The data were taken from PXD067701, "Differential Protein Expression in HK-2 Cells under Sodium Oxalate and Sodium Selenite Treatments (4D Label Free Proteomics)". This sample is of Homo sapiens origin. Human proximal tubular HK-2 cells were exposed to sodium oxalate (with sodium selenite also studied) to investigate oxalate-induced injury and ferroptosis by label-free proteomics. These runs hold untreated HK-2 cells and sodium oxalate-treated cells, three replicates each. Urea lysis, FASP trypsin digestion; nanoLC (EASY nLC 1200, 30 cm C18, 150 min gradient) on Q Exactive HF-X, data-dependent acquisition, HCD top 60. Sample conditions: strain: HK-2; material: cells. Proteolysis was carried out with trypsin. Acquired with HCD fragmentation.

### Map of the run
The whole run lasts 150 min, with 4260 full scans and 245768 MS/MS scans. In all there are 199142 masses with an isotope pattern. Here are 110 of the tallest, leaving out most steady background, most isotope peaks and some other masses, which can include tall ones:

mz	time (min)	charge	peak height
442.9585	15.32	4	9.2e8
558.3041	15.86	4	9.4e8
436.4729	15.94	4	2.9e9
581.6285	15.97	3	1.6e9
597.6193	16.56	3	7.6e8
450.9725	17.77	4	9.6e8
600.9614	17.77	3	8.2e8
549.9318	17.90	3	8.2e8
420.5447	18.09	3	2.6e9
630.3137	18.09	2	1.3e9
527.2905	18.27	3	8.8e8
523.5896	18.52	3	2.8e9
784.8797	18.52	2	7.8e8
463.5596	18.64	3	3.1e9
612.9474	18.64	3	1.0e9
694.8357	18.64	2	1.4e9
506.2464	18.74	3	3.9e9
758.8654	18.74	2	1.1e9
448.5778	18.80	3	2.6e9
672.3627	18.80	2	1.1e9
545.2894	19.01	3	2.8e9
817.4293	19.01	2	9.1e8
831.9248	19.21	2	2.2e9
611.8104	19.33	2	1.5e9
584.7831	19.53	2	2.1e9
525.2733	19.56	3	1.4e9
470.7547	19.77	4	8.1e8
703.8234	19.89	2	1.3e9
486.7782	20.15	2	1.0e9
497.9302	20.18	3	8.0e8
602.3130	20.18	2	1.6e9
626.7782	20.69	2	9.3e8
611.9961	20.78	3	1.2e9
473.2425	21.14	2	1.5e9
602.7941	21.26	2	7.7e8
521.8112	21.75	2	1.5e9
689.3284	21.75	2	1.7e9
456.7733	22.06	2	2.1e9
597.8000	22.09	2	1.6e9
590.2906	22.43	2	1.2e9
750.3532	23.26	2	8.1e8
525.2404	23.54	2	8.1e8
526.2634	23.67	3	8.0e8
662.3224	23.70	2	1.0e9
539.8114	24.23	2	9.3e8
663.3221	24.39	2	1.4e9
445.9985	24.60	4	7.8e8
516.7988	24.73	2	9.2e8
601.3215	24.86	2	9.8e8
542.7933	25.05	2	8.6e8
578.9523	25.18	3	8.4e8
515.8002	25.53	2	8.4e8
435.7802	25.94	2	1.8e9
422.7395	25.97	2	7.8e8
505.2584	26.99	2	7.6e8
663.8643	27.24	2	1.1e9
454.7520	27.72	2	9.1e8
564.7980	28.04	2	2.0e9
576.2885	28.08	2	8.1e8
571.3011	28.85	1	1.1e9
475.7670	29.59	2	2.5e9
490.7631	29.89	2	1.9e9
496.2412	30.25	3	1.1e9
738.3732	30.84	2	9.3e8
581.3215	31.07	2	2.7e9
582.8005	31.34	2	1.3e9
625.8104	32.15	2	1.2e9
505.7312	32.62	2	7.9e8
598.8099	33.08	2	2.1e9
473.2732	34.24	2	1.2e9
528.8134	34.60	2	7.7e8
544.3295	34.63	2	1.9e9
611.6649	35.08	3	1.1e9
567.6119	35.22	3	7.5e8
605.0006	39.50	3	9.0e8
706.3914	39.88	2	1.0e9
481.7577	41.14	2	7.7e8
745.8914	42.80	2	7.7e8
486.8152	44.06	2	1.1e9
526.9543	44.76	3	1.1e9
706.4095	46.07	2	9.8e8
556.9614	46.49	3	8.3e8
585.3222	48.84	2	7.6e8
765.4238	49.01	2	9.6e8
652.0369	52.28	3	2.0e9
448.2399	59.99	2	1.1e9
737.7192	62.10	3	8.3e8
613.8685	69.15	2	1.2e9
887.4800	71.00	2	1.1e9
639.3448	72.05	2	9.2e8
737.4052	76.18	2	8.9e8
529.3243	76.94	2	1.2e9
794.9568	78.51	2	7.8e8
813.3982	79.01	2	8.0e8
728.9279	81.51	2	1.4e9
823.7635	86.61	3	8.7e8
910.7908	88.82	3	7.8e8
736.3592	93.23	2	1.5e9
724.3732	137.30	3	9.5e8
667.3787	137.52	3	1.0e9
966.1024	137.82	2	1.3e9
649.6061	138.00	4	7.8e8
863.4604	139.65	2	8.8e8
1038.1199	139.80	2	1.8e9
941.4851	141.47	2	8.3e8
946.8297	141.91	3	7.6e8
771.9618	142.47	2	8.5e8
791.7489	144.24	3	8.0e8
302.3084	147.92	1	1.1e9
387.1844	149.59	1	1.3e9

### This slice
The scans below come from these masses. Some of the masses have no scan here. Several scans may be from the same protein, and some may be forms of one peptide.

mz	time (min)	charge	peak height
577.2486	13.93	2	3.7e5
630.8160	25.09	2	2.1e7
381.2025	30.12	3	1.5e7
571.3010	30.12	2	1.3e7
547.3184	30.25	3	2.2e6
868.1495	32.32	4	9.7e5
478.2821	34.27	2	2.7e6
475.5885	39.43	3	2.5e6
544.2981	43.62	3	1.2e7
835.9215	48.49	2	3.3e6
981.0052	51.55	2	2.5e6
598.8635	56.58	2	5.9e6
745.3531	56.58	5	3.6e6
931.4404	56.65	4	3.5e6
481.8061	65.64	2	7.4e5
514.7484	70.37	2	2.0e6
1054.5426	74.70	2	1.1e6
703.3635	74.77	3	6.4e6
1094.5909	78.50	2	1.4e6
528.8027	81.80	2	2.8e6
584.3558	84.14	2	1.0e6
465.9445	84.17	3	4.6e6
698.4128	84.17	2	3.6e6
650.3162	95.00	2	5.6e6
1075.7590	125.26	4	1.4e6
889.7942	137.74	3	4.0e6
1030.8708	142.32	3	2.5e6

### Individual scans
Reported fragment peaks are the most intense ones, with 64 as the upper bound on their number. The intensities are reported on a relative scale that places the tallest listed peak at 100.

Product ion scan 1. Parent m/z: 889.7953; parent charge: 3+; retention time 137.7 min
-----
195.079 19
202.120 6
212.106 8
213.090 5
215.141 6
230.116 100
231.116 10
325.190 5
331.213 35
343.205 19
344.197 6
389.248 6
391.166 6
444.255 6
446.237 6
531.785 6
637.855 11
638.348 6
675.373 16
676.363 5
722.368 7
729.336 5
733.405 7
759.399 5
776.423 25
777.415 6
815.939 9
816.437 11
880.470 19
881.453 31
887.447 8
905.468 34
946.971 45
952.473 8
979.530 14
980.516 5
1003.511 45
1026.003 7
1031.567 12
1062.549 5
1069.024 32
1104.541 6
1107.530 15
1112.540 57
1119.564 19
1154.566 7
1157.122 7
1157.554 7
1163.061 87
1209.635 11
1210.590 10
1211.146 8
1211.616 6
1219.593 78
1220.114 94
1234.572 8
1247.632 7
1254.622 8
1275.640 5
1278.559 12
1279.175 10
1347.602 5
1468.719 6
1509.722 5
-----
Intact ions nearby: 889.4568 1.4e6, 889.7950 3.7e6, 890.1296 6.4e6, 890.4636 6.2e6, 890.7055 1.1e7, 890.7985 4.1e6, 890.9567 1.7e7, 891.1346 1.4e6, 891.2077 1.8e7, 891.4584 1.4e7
Sequences that fit:
1) TQLTSMLMMNLESRPVIFEDVGR	0.99
From: Mitochondrial-processing peptidase subunit alpha (PMPCA, Q10713)
Peak annotations: b(2) (230.12); y(20)++ (1163.06); y(21)++ (1219.59); y(19)++ (1112.54); y(17)++ (1003.51); y(16)++ (946.97); y(3) (331.21); y(18)++ (1069.02); y(15)++ (881.45); y(9) (1031.57); y(11)++ (637.86); y(14)++ isotope (816.44); y(21)-H2O++ (1210.59); y(14)++ (815.94); b(2)-H2O (212.11); y(20)-NH3++ (1154.57); a(2) (202.12); y(4) (446.24); internal-LT (215.14); b(2)-NH3 (213.09); b(3)-H2O (325.19)

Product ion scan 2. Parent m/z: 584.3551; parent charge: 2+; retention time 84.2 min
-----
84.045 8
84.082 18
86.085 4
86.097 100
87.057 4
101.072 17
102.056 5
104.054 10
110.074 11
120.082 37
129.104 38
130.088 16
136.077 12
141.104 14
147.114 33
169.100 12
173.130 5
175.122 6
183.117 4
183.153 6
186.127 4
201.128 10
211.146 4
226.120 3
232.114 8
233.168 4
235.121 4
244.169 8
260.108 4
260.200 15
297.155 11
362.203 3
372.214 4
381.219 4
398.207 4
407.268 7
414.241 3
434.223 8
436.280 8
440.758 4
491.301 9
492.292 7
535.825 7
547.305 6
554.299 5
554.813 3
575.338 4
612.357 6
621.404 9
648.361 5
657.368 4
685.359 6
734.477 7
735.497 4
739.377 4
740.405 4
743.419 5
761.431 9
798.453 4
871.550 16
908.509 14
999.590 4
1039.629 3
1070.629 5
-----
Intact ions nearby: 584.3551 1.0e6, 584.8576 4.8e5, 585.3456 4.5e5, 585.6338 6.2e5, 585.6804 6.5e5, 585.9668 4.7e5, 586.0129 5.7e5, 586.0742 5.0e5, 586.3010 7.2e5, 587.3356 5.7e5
Sequences that fit:
1) PAQHITLFLK	0.99
From: Nucleolar protein 11 (NOL11, Q9H8H0)
Peak annotations: immonium L/I (86.10); y(1)-H2O (129.10); immonium F (120.08); y(1) (147.11); immonium K-NH3 (84.08); immonium Q (101.07); y(7) (871.55); y(1)-NH3 (130.09); y(2) (260.20); a(2) (141.10); b(8) (908.51); b(2) (169.10); immonium H (110.07); b(3) (297.16); y(5) (621.40); b(7) (761.43); y(8)-H2O++ (491.30); immonium Q-NH3 (84.05); b(4) (434.22); y(7)++ (436.28); y(9)++ (535.83); y(6) (734.48); y(3) (407.27); b(5) (547.31); b(6) (648.36); b(7)-H2O (743.42); y(9) (1070.63); precursor-H2O++ (575.34); b(7)-H2O++ (372.21); b(7)++ (381.22); y(8) (999.59)

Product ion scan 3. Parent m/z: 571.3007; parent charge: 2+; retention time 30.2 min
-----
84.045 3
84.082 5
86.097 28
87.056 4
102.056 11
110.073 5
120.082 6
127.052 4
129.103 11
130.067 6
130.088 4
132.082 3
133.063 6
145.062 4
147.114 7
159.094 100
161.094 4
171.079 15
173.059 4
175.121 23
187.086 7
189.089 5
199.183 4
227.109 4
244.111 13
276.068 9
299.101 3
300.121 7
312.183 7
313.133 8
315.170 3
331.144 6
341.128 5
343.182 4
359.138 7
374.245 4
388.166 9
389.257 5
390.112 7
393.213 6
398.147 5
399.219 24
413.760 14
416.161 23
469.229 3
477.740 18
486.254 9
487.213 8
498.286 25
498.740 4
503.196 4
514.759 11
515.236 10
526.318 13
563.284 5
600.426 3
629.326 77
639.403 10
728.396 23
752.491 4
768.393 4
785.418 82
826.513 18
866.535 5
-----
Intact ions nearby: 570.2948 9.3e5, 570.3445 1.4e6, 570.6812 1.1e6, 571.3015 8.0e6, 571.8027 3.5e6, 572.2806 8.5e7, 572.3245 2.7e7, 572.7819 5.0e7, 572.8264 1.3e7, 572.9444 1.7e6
Sequences that fit:
1) DC(+57.02)NLLHTLR	0.90
From: U4/U6 small nuclear ribonucleoprotein Prp4 (PRPF4, O43172)
Peak annotations: immonium L/I (86.10); y(1) (175.12); y(4) (526.32); y(5) (639.40); b(2) (276.07); b(3) (390.11); y(7) (866.54); immonium H (110.07); y(3) (389.26); immonium N (87.06); b(4) (503.20); y(6) (752.49)

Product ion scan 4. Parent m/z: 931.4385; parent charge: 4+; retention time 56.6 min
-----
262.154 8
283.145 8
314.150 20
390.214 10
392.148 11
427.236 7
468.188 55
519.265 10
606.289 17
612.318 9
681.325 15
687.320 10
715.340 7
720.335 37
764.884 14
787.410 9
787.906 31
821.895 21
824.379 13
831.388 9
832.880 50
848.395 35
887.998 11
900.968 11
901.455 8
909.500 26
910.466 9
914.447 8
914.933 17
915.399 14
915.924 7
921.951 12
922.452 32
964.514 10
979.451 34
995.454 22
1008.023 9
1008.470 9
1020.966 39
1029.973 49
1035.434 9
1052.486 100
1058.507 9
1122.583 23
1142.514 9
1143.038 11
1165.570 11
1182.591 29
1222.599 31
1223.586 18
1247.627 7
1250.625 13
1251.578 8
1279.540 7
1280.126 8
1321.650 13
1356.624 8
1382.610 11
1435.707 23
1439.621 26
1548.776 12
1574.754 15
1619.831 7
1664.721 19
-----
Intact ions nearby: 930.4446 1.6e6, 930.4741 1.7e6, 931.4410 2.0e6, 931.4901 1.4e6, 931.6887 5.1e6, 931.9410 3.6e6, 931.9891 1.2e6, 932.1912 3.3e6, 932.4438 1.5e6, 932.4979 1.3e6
Sequences that fit:
1) HSQDPGTHVVSHFVNWETPQGC(+57.02)GLGFQNSEQSR	0.99
From: Nucleolar protein 11 (NOL11, Q9H8H0)
Peak annotations: y(9) (1052.49); b(4) (468.19); y(15)++ (832.88); b(18)++ (1029.97); b(18)-H2O++ (1020.97); y(6) (720.34); y(7) (848.40); b(17)++ (979.45); y(11) (1222.60); y(13) (1439.62); y(8) (995.45); b(15)++ (821.90); y(15) (1664.72); b(16)++ (914.93); y(5) (606.29); b(14)++ (764.88); y(15)-NH3++ (824.38); y(10) (1165.57); y(12) (1382.61); y(3) (390.21); y(4) (519.27); b(20)++ (1142.51); y(9)-NH3 (1035.43); b(10) (1058.51); y(2) (262.15); b(13)++ (715.34)

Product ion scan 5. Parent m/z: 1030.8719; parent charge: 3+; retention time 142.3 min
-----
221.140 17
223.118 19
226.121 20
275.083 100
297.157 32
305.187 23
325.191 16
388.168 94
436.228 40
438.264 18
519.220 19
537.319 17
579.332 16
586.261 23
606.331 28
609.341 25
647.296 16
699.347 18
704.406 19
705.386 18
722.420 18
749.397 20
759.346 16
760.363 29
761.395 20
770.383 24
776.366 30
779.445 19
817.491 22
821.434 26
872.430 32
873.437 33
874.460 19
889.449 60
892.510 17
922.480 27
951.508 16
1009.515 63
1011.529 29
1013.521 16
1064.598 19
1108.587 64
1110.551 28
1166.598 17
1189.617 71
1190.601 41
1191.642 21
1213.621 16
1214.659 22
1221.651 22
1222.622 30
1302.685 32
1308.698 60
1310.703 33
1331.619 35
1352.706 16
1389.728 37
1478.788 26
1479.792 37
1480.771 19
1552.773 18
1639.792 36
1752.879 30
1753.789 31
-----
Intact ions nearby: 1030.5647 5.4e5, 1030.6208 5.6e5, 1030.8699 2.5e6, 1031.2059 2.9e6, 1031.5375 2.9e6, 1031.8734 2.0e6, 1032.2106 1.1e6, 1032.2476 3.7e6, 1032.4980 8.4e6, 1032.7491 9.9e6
Sequences that fit:
1) NC(+57.02)LMQLIQTHVLSYSLC(+57.02)PDLMEIALK	0.90
From: Nucleolar protein 11 (NOL11, Q9H8H0)
Peak annotations: b(2) (275.08); b(3) (388.17); y(10) (1189.62); y(25)-H2O++ (1479.79); y(12) (1389.73); y(14) (1639.79); b(7) (873.44); y(11) (1302.69); y(15) (1752.88); b(6) (760.36); internal-PDLME (586.26); y(7) (817.49); b(13)-NH3++ (761.40); y(6) (704.41); internal-PDLMEI (699.35); y(13) (1552.77); b(16)++ (951.51)

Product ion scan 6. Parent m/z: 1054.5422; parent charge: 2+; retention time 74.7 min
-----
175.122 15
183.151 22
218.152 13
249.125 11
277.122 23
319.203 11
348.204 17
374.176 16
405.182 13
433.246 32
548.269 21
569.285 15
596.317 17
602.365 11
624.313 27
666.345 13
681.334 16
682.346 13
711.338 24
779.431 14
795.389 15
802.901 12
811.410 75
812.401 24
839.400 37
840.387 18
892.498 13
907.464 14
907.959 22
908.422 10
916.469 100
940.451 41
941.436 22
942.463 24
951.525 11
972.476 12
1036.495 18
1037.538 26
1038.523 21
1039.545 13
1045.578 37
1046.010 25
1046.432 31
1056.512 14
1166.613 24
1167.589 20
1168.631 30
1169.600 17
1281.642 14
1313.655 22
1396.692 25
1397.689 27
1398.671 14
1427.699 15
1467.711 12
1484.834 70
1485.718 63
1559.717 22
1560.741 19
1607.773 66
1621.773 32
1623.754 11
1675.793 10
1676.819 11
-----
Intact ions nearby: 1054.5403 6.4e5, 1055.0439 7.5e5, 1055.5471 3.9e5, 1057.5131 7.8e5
Sequences that fit:
1) FEPIHGNFLLTGAYDNTAK	0.99
From: U4/U6 small nuclear ribonucleoprotein Prp4 (PRPF4, O43172)
Peak annotations: y(17)++ (916.47); y(15)++ (811.41); y(9) (940.45); y(8) (839.40); y(4) (433.25); y(15) (1621.77); b(10) (1168.63); b(5) (624.31); b(9)-H2O (1037.54); precursor-NH3++ (1046.01); y(6) (711.34); y(11) (1166.61); b(8) (942.46); b(2) (277.12); y(12) (1313.66); y(17)-NH3++ (907.96); b(9)-NH3 (1038.52); y(5) (548.27); y(10)-NH3 (1036.50); internal-PIH (348.20); b(6) (681.33); b(3) (374.18); b(7) (795.39); y(13) (1427.70); y(17)-H2O++ (907.46); y(2) (218.15); internal-PIHGNF (666.35); y(14)-NH3 (1467.71); b(18)-H2O++ (972.48); y(15)-NH3++ (802.90); a(2) (249.13); y(3) (319.20); b(15) (1675.79)

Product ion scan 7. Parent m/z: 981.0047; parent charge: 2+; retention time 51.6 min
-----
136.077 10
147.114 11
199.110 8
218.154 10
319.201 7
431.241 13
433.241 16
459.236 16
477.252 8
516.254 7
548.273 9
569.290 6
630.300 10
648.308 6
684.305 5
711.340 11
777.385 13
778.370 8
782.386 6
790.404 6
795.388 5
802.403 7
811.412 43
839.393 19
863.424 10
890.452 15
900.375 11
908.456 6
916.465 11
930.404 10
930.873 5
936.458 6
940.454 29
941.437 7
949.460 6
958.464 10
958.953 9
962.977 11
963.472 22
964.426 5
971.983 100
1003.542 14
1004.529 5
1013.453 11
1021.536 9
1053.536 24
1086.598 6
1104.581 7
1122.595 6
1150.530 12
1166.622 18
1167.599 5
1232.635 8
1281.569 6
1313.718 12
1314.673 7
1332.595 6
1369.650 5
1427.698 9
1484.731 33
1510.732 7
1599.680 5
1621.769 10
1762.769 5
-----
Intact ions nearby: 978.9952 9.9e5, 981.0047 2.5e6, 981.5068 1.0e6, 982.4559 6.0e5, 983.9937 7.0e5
Relative to scan 6, this peptide measures about 147.08 Da lighter. Shared peaks include scan 6's y(6), y(8), y(9), y(11), y(13), y(15), y(15)++ and y(17)++. Moved by the same mass: scan 6's b(7) to 648.31 (b(6) here), b(8) to 795.39 (b(7) here), b(10) to 1021.54 (b(9) here).
Sequences that fit:
1) EPIHGNFLLTGAYDNTAK	0.99
From: U4/U6 small nuclear ribonucleoprotein Prp4 (PRPF4, O43172)
Peak annotations: precursor-H2O++ (971.98); y(15)++ (811.41); y(14) (1484.73); y(9) (940.45); y(10) (1053.54); y(8) (839.39); y(11) (1166.62); y(4) (433.24); b(4)-H2O (459.24); b(8)-H2O (890.45); b(9)-H2O (1003.54); b(7)-H2O (777.39); y(6) (711.34); y(1) (147.11); y(17)++ (916.47); y(15) (1621.77); y(2) (218.15); b(16)-H2O++ (863.42); immonium Y (136.08); b(6)-H2O (630.30); y(13) (1427.70); y(5) (548.27); b(9) (1021.54); b(7)-NH3 (778.37); b(4) (477.25); a(2) (199.11); b(12)-H2O (1232.64); b(5)-H2O (516.25); b(14)-H2O (1510.73); y(15)-H2O++ (802.40); b(10)-H2O (1104.58); y(3) (319.20); b(8) (908.46); b(6) (648.31); y(7) (782.39); b(10) (1122.60); b(9)-NH3 (1004.53); b(7) (795.39)

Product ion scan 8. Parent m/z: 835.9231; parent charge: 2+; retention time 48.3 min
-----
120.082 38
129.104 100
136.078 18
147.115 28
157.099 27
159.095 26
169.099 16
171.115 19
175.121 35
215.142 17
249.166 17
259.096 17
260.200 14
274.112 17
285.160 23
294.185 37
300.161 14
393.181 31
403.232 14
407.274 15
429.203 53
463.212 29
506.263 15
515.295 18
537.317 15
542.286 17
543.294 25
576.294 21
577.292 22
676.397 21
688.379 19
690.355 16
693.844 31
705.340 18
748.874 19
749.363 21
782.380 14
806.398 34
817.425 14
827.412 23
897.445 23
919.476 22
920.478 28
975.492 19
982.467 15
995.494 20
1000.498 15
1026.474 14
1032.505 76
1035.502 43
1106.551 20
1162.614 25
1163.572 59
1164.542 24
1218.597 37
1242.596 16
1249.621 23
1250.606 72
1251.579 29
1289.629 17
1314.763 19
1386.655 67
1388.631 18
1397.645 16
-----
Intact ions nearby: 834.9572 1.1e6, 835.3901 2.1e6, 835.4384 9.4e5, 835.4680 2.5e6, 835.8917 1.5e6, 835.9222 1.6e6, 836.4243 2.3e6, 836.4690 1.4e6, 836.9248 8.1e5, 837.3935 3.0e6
Sequences that fit:
1) GVQPAWGSAEAVDIDR	0.99
From: Mitochondrial-processing peptidase subunit alpha (PMPCA, Q10713)
Peak annotations: a(2) (129.10); y(10) (1032.51); b(13)-H2O (1250.61); y(11) (1218.60); y(1) (175.12); y(13)++ (693.84); b(13)-NH3 (1251.58); b(2) (157.10); immonium W (159.10); precursor-NH3++ (827.41); b(3) (285.16); y(14)-NH3++ (749.36); y(9) (975.49); y(14)-H2O++ (748.87); y(6) (688.38); y(12) (1289.63); internal-EAV (300.16); y(7) (817.43); y(3) (403.23)

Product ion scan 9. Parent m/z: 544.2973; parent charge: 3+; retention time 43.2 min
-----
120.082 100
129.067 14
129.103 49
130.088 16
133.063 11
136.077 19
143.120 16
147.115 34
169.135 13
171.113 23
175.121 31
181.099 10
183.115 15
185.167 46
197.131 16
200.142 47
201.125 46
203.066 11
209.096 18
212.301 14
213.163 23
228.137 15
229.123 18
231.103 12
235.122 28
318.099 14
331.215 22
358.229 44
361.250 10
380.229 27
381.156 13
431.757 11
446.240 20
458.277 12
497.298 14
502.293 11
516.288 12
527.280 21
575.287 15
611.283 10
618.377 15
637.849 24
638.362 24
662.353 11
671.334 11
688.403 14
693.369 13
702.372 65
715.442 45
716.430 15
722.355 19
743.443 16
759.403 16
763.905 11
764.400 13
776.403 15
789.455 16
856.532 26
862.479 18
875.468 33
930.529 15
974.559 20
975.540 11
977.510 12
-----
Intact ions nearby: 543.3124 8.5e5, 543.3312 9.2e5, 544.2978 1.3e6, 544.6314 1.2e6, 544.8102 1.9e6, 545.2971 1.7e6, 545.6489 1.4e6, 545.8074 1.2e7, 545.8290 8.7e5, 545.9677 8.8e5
Compared with scan 1, the neutral mass is about 1036.49 Da lighter. The peaks in common include that scan's y(3), y(4) and y(11)++.
Sequences that fit:
1) NLESRPVIFEDVGR	0.99
From: Mitochondrial-processing peptidase subunit alpha (PMPCA, Q10713)
Peak annotations: immonium F (120.08); y(12)++ (702.37); a(2) (200.14); y(1) (175.12); y(11)++ (637.85); y(3) (331.22); y(4) (446.24); y(6) (722.36); y(5) (575.29); b(2) (228.14); y(12)-H2O++ (693.37); y(9)++ (516.29)

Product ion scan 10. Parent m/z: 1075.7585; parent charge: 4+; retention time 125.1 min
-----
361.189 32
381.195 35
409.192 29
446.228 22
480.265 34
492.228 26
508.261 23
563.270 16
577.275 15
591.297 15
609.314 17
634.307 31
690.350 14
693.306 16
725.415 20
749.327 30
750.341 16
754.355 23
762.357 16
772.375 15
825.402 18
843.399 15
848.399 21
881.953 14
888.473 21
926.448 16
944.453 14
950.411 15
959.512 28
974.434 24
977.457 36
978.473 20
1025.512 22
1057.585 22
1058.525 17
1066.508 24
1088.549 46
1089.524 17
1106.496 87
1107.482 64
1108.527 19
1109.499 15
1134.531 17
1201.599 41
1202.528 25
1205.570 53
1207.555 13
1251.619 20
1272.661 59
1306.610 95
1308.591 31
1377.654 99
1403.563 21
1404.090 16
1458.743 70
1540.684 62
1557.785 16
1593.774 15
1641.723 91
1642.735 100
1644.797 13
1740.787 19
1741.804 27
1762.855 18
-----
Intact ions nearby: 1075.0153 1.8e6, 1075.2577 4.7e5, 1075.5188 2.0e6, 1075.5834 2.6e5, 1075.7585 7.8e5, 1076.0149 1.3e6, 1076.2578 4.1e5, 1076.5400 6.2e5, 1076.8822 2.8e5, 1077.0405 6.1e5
Sequences that fit: not identified

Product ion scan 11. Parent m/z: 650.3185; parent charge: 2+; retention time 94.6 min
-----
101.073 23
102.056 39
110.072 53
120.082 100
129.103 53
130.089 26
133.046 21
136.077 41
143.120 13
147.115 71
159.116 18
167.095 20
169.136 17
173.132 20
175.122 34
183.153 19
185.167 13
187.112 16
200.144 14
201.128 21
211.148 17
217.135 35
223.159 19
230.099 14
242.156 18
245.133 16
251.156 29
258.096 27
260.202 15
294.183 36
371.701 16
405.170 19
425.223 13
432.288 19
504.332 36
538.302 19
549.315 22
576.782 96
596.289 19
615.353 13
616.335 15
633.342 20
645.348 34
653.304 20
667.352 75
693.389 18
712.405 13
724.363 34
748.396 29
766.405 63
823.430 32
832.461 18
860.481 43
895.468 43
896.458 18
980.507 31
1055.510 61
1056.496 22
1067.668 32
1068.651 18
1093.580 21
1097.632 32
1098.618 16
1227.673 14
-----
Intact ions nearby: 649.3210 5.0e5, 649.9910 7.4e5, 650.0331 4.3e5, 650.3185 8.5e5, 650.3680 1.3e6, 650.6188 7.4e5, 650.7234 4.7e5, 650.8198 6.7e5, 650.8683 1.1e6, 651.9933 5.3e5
Sequences that fit: unidentified

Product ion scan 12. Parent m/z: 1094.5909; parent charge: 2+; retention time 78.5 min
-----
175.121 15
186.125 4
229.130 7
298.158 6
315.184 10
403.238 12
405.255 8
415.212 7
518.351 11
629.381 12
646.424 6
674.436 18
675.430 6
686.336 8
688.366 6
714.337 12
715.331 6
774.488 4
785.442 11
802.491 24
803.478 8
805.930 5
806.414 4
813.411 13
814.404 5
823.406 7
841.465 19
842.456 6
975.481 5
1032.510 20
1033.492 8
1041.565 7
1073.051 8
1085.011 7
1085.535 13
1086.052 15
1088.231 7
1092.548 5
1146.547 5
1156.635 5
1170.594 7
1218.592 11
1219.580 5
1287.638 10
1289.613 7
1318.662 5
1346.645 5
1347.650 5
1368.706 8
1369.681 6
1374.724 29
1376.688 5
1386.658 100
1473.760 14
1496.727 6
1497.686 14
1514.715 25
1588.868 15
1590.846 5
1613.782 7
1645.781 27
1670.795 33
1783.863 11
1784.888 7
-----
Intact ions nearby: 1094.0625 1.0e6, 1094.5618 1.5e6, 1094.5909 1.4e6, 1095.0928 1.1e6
Against scan 8, the neutral mass is about 517.34 Da heavier. Shared peaks include scan 8's y(1), y(6), y(9), y(10), y(11) and y(12). Shifted by that mass: scan 8's b(2) to 674.44 (b(6) here), b(3) to 802.49 (b(7) here).
Sequences that fit:
1) KYLLGVQPAWGSAEAVDIDR	0.99
From: Mitochondrial-processing peptidase subunit alpha (PMPCA, Q10713)
Peak annotations: y(13) (1386.66); y(16) (1670.80); y(14) (1514.72); b(7) (802.49); y(10) (1032.51); b(6) (674.44); precursor-NH3++ (1086.05); y(1) (175.12); y(14)-NH3 (1497.69); y(11) (1218.59); b(7)-NH3 (785.44); y(17) (1783.86); b(3) (405.26); y(15) (1613.78); y(12) (1289.61); y(14)-H2O (1496.73); y(6) (688.37); b(10) (1156.64); y(9) (975.48); a(7) (774.49)

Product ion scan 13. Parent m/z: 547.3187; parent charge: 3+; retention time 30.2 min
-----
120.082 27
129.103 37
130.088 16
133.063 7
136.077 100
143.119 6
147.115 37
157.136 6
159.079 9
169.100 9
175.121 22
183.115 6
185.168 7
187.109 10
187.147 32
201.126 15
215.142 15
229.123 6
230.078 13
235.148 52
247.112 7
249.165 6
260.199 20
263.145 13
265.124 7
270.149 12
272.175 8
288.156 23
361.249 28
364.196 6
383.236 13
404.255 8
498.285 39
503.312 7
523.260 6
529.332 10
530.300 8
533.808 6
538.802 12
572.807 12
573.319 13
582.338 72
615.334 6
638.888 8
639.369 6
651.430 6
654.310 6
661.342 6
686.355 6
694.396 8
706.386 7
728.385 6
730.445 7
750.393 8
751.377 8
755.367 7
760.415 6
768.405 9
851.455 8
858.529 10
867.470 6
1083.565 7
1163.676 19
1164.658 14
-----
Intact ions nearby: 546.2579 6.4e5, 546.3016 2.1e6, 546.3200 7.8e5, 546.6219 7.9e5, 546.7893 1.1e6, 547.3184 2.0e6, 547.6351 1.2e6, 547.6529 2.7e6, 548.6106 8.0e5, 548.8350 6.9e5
Sequences that fit:
1) VYTIPAHQNLVTGVK	0.99
From: U4/U6 small nuclear ribonucleoprotein Prp4 (PRPF4, O43172)
Peak annotations: immonium Y (136.08); y(11)++ (582.34); a(2) (235.15); y(9)++ (498.29); y(1) (147.12); y(1)-H2O (129.10); internal-TI-CO (187.15); y(11) (1163.68); y(1)-NH3 (130.09); internal-TI (215.14); internal-VT (201.13); b(2) (263.15); y(11)-H2O++ (573.32); y(8) (858.53); internal-TG (159.08); internal-PA (169.10); y(12)++ (638.89); y(4) (404.26); y(7) (730.45); y(5) (503.31); y(10)++ (533.81); internal-VT-H2O (183.12); b(3) (364.20)

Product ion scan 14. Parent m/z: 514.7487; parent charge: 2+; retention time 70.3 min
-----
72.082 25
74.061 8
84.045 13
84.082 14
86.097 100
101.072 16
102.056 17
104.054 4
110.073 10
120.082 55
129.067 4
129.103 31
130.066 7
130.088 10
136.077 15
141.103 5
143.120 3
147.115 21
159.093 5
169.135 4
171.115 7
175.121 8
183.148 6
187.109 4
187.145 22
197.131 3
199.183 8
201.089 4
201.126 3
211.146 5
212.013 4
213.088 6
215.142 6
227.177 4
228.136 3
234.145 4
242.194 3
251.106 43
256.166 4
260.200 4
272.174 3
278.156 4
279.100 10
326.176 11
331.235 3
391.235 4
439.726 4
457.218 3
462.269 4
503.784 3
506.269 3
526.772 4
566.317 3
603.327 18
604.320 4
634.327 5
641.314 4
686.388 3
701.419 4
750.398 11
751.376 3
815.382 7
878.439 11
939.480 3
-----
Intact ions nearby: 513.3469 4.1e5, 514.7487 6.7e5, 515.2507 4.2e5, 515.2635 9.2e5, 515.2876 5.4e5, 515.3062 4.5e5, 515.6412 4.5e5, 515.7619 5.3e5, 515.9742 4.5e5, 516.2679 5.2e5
Sequences that fit:
1) DYFPDLMK	0.99
From: Actin-histidine N-methyltransferase (SETD3, Q86TU7)
Peak annotations: immonium L/I (86.10); immonium F (120.08); a(2) (251.11); y(1)-H2O (129.10); y(1) (147.12); y(5) (603.33); immonium Y (136.08); immonium K-NH3 (84.08); internal-PDL (326.18); y(6) (750.40); y(1)-NH3 (130.09); b(2) (279.10); internal-PD (213.09); immonium M (104.05); y(3) (391.24); y(2) (278.16); internal-PDLM (457.22); y(4) (506.27)

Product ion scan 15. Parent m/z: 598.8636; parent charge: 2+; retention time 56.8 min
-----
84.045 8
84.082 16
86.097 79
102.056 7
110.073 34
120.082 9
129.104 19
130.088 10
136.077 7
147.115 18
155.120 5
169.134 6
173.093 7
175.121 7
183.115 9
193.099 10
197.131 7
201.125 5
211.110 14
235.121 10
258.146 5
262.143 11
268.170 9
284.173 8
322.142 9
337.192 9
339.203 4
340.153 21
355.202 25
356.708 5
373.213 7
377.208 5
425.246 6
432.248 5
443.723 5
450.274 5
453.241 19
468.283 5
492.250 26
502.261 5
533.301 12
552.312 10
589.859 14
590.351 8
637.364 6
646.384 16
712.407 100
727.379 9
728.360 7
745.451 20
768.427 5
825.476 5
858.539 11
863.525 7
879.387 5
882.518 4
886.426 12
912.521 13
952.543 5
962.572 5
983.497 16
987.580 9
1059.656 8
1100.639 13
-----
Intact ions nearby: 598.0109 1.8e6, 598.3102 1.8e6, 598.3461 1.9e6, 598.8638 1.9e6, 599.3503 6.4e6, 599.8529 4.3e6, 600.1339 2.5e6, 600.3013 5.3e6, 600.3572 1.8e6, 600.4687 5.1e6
Sequences that fit:
1) HPVLIFITEK	0.99
From: Nucleolar protein 11 (NOL11, Q9H8H0)
Peak annotations: immonium L/I (86.10); immonium H (110.07); y(1)-H2O (129.10); y(1) (147.12); immonium K-NH3 (84.08); precursor-H2O++ (589.86); y(1)-NH3 (130.09); b(2) (235.12); immonium F (120.08); precursor-NH3++ (590.35); y(9) (1059.66); immonium E-H2O (84.05); y(7) (863.53); immonium E (102.06); y(5) (637.36); y(3) (377.21); y(2)-H2O (258.15)

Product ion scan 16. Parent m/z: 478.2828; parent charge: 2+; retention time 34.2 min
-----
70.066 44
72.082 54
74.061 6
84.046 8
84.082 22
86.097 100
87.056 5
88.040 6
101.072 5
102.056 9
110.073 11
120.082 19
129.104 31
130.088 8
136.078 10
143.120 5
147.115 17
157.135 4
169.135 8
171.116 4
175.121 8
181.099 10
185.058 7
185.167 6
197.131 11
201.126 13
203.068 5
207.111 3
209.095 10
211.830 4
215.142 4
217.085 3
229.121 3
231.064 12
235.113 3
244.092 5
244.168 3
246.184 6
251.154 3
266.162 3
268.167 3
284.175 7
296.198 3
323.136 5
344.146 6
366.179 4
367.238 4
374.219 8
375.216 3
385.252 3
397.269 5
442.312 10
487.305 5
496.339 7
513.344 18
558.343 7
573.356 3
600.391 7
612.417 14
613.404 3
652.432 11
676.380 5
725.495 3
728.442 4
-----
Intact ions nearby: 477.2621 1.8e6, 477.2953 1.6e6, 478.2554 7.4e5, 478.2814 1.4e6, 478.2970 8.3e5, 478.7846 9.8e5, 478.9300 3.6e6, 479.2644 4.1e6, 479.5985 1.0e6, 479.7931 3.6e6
Sequences that fit:
1) DDLVAPVVK	0.99
From: U4/U6 small nuclear ribonucleoprotein Prp4 (PRPF4, O43172)
Peak annotations: immonium L/I (86.10); immonium V (72.08); immonium P (70.07); y(1)-H2O (129.10); immonium K-NH3 (84.08); y(5) (513.34); y(1) (147.12); y(6) (612.42); internal-DL-CO (201.13); b(2) (231.06); internal-PV (197.13); y(4) (442.31); internal-PV-CO (169.14); y(1)-NH3 (130.09); a(1) (88.04); b(3) (344.15); y(2) (246.18); a(2) (203.07); internal-VA-CO (143.12); internal-VA (171.12); internal-VAPV (367.24); internal-VAP (268.17); internal-DL (229.12); internal-PVV (296.20); y(7) (725.50)

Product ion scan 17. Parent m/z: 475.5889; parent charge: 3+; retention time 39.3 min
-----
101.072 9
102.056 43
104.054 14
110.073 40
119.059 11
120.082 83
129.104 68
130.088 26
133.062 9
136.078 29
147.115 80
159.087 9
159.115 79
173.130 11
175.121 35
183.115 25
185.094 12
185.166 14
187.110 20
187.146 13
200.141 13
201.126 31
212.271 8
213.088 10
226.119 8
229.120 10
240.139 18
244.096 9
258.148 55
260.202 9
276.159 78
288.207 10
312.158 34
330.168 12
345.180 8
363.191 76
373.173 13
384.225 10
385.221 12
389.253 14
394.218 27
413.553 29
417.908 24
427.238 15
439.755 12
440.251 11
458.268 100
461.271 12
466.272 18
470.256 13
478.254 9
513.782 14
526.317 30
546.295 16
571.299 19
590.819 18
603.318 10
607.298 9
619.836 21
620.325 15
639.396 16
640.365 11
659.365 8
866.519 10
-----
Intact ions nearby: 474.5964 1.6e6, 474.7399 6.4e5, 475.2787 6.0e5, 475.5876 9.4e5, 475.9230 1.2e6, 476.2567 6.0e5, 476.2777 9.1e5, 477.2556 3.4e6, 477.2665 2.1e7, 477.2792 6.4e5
Against scan 3, the neutral mass is about 283.16 Da heavier. Recurring here: that scan's y(1), y(3), y(4), y(5) and y(7).
Sequences that fit:
1) SVPDC(+57.02)NLLHTLR	0.99
From: U4/U6 small nuclear ribonucleoprotein Prp4 (PRPF4, O43172)
Peak annotations: a(2) (159.12); immonium H (110.07); y(1) (175.12); y(4) (526.32); y(10)+++ (413.55); y(10)++ (619.84); b(2) (187.11); y(9)++ (571.30); y(5) (639.40); y(8)++ (513.78); y(3) (389.25); y(7) (866.52); y(2) (288.21)

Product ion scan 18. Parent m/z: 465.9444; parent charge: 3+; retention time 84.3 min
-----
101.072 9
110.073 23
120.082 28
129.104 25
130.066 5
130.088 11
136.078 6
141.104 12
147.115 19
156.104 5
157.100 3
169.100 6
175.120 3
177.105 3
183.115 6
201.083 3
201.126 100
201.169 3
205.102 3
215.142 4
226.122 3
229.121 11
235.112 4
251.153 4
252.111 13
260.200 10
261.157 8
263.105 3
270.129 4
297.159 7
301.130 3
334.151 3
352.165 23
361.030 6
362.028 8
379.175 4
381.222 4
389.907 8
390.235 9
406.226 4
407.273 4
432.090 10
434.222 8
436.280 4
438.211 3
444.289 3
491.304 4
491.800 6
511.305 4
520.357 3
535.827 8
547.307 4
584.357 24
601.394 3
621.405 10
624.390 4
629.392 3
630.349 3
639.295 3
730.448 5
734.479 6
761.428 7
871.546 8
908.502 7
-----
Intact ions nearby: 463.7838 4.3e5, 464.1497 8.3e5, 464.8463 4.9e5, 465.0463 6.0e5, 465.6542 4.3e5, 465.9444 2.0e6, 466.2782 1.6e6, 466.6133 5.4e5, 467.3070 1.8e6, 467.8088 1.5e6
Relative to scan 2, this peptide measures about 228.12 Da heavier. Shared peaks include that scan's y(1), y(2), y(3), y(5), y(6), y(7), y(7)++ and y(9)++.
Sequences that fit:
1) DIPAQHITLFLK	0.99
From: Nucleolar protein 11 (NOL11, Q9H8H0)
Peak annotations: a(2) (201.13); immonium F (120.08); y(1)-H2O (129.10); y(10)++ (584.36); immonium H (110.07); y(1) (147.12); internal-PA-CO (141.10); b(2) (229.12); y(1)-NH3 (130.09); y(5) (621.41); y(2) (260.20); immonium Q (101.07); y(7) (871.55); y(9)++ (535.83); y(10)+++ (389.91); internal-PAQH (434.22); internal-PAQ (297.16); y(6) (734.48); internal-PA (169.10); y(8)-NH3++ (491.80); y(7)++ (436.28); y(3) (407.27); internal-PAQHI (547.31); y(8)-H2O++ (491.30); internal-IT (215.14); internal-HI (251.15); y(4) (520.36)

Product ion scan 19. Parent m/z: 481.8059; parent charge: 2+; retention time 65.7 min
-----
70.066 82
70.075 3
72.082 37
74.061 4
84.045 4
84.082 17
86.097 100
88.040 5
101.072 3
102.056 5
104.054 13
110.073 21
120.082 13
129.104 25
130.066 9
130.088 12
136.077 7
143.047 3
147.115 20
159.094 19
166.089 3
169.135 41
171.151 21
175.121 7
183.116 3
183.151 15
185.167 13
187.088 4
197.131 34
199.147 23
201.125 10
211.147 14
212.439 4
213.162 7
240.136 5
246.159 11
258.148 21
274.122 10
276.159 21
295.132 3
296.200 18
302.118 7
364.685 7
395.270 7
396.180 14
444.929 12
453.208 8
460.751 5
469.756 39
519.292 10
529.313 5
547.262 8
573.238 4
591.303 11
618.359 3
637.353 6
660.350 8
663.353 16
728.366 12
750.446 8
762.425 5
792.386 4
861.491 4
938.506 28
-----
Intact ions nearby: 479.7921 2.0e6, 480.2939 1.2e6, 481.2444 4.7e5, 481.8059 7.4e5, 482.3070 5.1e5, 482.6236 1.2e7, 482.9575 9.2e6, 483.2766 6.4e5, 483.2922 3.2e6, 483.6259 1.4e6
Sequences that fit:
1) VLIFITEK	0.55
2) something unlisted	0.45
From: Nucleolar protein 11 (NOL11, Q9H8H0), if the peptide is right
Peak annotations: immonium L/I (86.10); immonium V (72.08); y(1)-H2O (129.10); y(2)-H2O (258.15); y(2) (276.16); y(1) (147.12); immonium K-NH3 (84.08); a(2) (185.17); immonium F (120.08); y(1)-NH3 (130.09); y(6) (750.45); b(2) (213.16); y(5) (637.35); immonium E (102.06); immonium T (74.06); immonium E-H2O (84.05)

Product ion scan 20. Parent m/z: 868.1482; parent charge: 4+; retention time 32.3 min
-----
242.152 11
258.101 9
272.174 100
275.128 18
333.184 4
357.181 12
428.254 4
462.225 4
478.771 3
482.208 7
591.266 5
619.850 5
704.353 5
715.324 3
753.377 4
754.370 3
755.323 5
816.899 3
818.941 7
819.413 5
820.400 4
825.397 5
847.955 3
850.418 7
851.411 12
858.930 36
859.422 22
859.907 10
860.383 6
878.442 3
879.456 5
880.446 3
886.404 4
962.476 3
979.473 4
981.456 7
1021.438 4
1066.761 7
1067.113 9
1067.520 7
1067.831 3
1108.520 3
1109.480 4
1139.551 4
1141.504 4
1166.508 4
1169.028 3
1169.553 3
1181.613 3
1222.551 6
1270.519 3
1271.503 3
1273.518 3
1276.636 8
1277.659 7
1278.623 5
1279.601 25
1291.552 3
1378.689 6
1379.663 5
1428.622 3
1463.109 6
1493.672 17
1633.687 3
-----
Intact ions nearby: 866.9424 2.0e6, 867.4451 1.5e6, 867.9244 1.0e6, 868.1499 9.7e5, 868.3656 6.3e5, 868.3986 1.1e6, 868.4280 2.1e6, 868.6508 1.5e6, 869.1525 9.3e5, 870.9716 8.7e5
Sequences that fit:
1) HHWMYNATSYHHSYEDTGLLC(+57.02)IHASADPR	0.90
From: Mitochondrial-processing peptidase subunit alpha (PMPCA, Q10713)
Peak annotations: y(2) (272.17); b(2) (275.13); b(20)++ (1222.55); b(5) (755.32); b(18)++ (1109.48); b(16)-H2O++ (1021.44); y(10) (1139.55); y(7) (753.38); b(10) (1291.55); b(10)-H2O (1273.52); y(14)-H2O++ (754.37); b(11) (1428.62)

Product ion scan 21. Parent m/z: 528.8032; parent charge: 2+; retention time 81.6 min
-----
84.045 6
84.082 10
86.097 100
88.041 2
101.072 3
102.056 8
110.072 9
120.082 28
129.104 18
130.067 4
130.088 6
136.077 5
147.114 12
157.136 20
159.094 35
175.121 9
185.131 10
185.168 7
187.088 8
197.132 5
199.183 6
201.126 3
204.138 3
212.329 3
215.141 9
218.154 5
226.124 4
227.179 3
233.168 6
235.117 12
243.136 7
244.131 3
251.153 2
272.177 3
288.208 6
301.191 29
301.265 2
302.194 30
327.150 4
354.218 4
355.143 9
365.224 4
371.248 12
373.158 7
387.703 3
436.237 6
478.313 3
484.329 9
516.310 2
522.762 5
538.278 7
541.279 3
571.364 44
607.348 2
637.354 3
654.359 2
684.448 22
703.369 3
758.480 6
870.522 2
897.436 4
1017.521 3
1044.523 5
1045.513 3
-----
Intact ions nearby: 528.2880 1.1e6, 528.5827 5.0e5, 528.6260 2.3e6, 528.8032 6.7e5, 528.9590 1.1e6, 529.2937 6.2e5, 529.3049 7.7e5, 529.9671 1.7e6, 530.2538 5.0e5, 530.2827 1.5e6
Sequences that fit:
1) EGWLSLPVR	0.99
From: Rho-associated protein kinase 2 (ROCK2, O75116)
Peak annotations: immonium L/I (86.10); y(5) (571.36); immonium W (159.09); y(6) (684.45); y(3) (371.25); y(4) (484.33); b(3)-H2O (355.14); y(1) (175.12); a(1) (102.06); b(3) (373.16); immonium E-H2O (84.05); internal-PV (197.13); y(3)-NH3 (354.22); internal-LS (201.13); y(7) (870.52)

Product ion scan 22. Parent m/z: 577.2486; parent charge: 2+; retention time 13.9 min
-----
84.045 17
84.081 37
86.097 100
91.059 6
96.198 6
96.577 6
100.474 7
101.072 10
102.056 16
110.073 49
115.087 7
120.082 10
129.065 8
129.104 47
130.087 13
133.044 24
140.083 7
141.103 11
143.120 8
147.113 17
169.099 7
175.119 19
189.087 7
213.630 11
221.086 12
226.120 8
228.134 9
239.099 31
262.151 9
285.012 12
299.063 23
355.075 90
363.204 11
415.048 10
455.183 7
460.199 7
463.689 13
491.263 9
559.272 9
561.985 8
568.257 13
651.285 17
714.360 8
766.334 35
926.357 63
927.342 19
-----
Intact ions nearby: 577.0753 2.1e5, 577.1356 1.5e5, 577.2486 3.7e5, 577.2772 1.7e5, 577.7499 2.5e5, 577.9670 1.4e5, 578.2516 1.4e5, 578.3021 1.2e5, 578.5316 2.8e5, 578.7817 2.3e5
Sequences that fit:
1) GGIC(+57.02)DC(+57.02)QTSR	0.99
From: Mitochondrial-processing peptidase subunit alpha (PMPCA, Q10713)
Peak annotations: immonium L/I (86.10); y(7) (926.36); immonium C(cam) (133.04); y(1) (175.12); immonium Q-NH3 (84.05); y(5) (651.29); y(3) (363.20); immonium Q (101.07); y(2) (262.15); b(3) (228.13); y(4) (491.26)

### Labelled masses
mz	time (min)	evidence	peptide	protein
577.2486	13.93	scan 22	GGIC(+57.02)DC(+57.02)QTSR	PMPCA
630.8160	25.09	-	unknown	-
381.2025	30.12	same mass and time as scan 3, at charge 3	DC(+57.02)NLLHTLR	PRPF4
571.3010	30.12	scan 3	DC(+57.02)NLLHTLR	PRPF4
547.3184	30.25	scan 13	VYTIPAHQNLVTGVK	PRPF4
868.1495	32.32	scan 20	HHWMYNATSYHHSYEDTGLLC(+57.02)IHASADPR	PMPCA
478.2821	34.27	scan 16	DDLVAPVVK	PRPF4
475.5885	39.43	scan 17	SVPDC(+57.02)NLLHTLR	PRPF4
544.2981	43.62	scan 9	NLESRPVIFEDVGR	PMPCA
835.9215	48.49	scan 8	GVQPAWGSAEAVDIDR	PMPCA
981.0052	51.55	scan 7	EPIHGNFLLTGAYDNTAK	PRPF4
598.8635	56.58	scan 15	HPVLIFITEK	NOL11
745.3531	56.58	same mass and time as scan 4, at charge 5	HSQDPGTHVVSHFVNWETPQGC(+57.02)GLGFQNSEQSR	NOL11
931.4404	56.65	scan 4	HSQDPGTHVVSHFVNWETPQGC(+57.02)GLGFQNSEQSR	NOL11
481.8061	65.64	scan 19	VLIFITEK (uncertain)	NOL11, if the peptide is right
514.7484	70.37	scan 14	DYFPDLMK	SETD3
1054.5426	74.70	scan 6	FEPIHGNFLLTGAYDNTAK	PRPF4
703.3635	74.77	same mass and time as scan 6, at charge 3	FEPIHGNFLLTGAYDNTAK	PRPF4
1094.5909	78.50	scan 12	KYLLGVQPAWGSAEAVDIDR	PMPCA
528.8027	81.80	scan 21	EGWLSLPVR	ROCK2
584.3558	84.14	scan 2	PAQHITLFLK	NOL11
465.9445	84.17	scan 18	DIPAQHITLFLK	NOL11
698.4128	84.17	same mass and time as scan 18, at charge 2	DIPAQHITLFLK	NOL11
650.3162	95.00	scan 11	unknown	-
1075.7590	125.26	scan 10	unknown	-
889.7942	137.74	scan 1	TQLTSMLMMNLESRPVIFEDVGR	PMPCA
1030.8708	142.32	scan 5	NC(+57.02)LMQLIQTHVLSYSLC(+57.02)PDLMEIALK	NOL11

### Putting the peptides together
- Scans 1, 8, 9, 12, 20 and 22: 6 peptides of Mitochondrial-processing peptidase subunit alpha (PMPCA, Q10713). These scans cover residues 137-146, 269-288, 371-399 and 429-451 of its 525 residues.
- Scans 2, 4, 5, 15 and 18: 5 peptides of Nucleolar protein 11 (NOL11, Q9H8H0). These scans cover residues 164-173, 347-379, 454-479 and 607-618 of its 719 residues. Scan 19 may belong here too.
- Scans 3, 6, 7, 13, 16 and 17: 6 peptides of U4/U6 small nuclear ribonucleoprotein Prp4 (PRPF4, O43172). These scans cover residues 18-26, 259-270 and 442-475 of its 522 residues.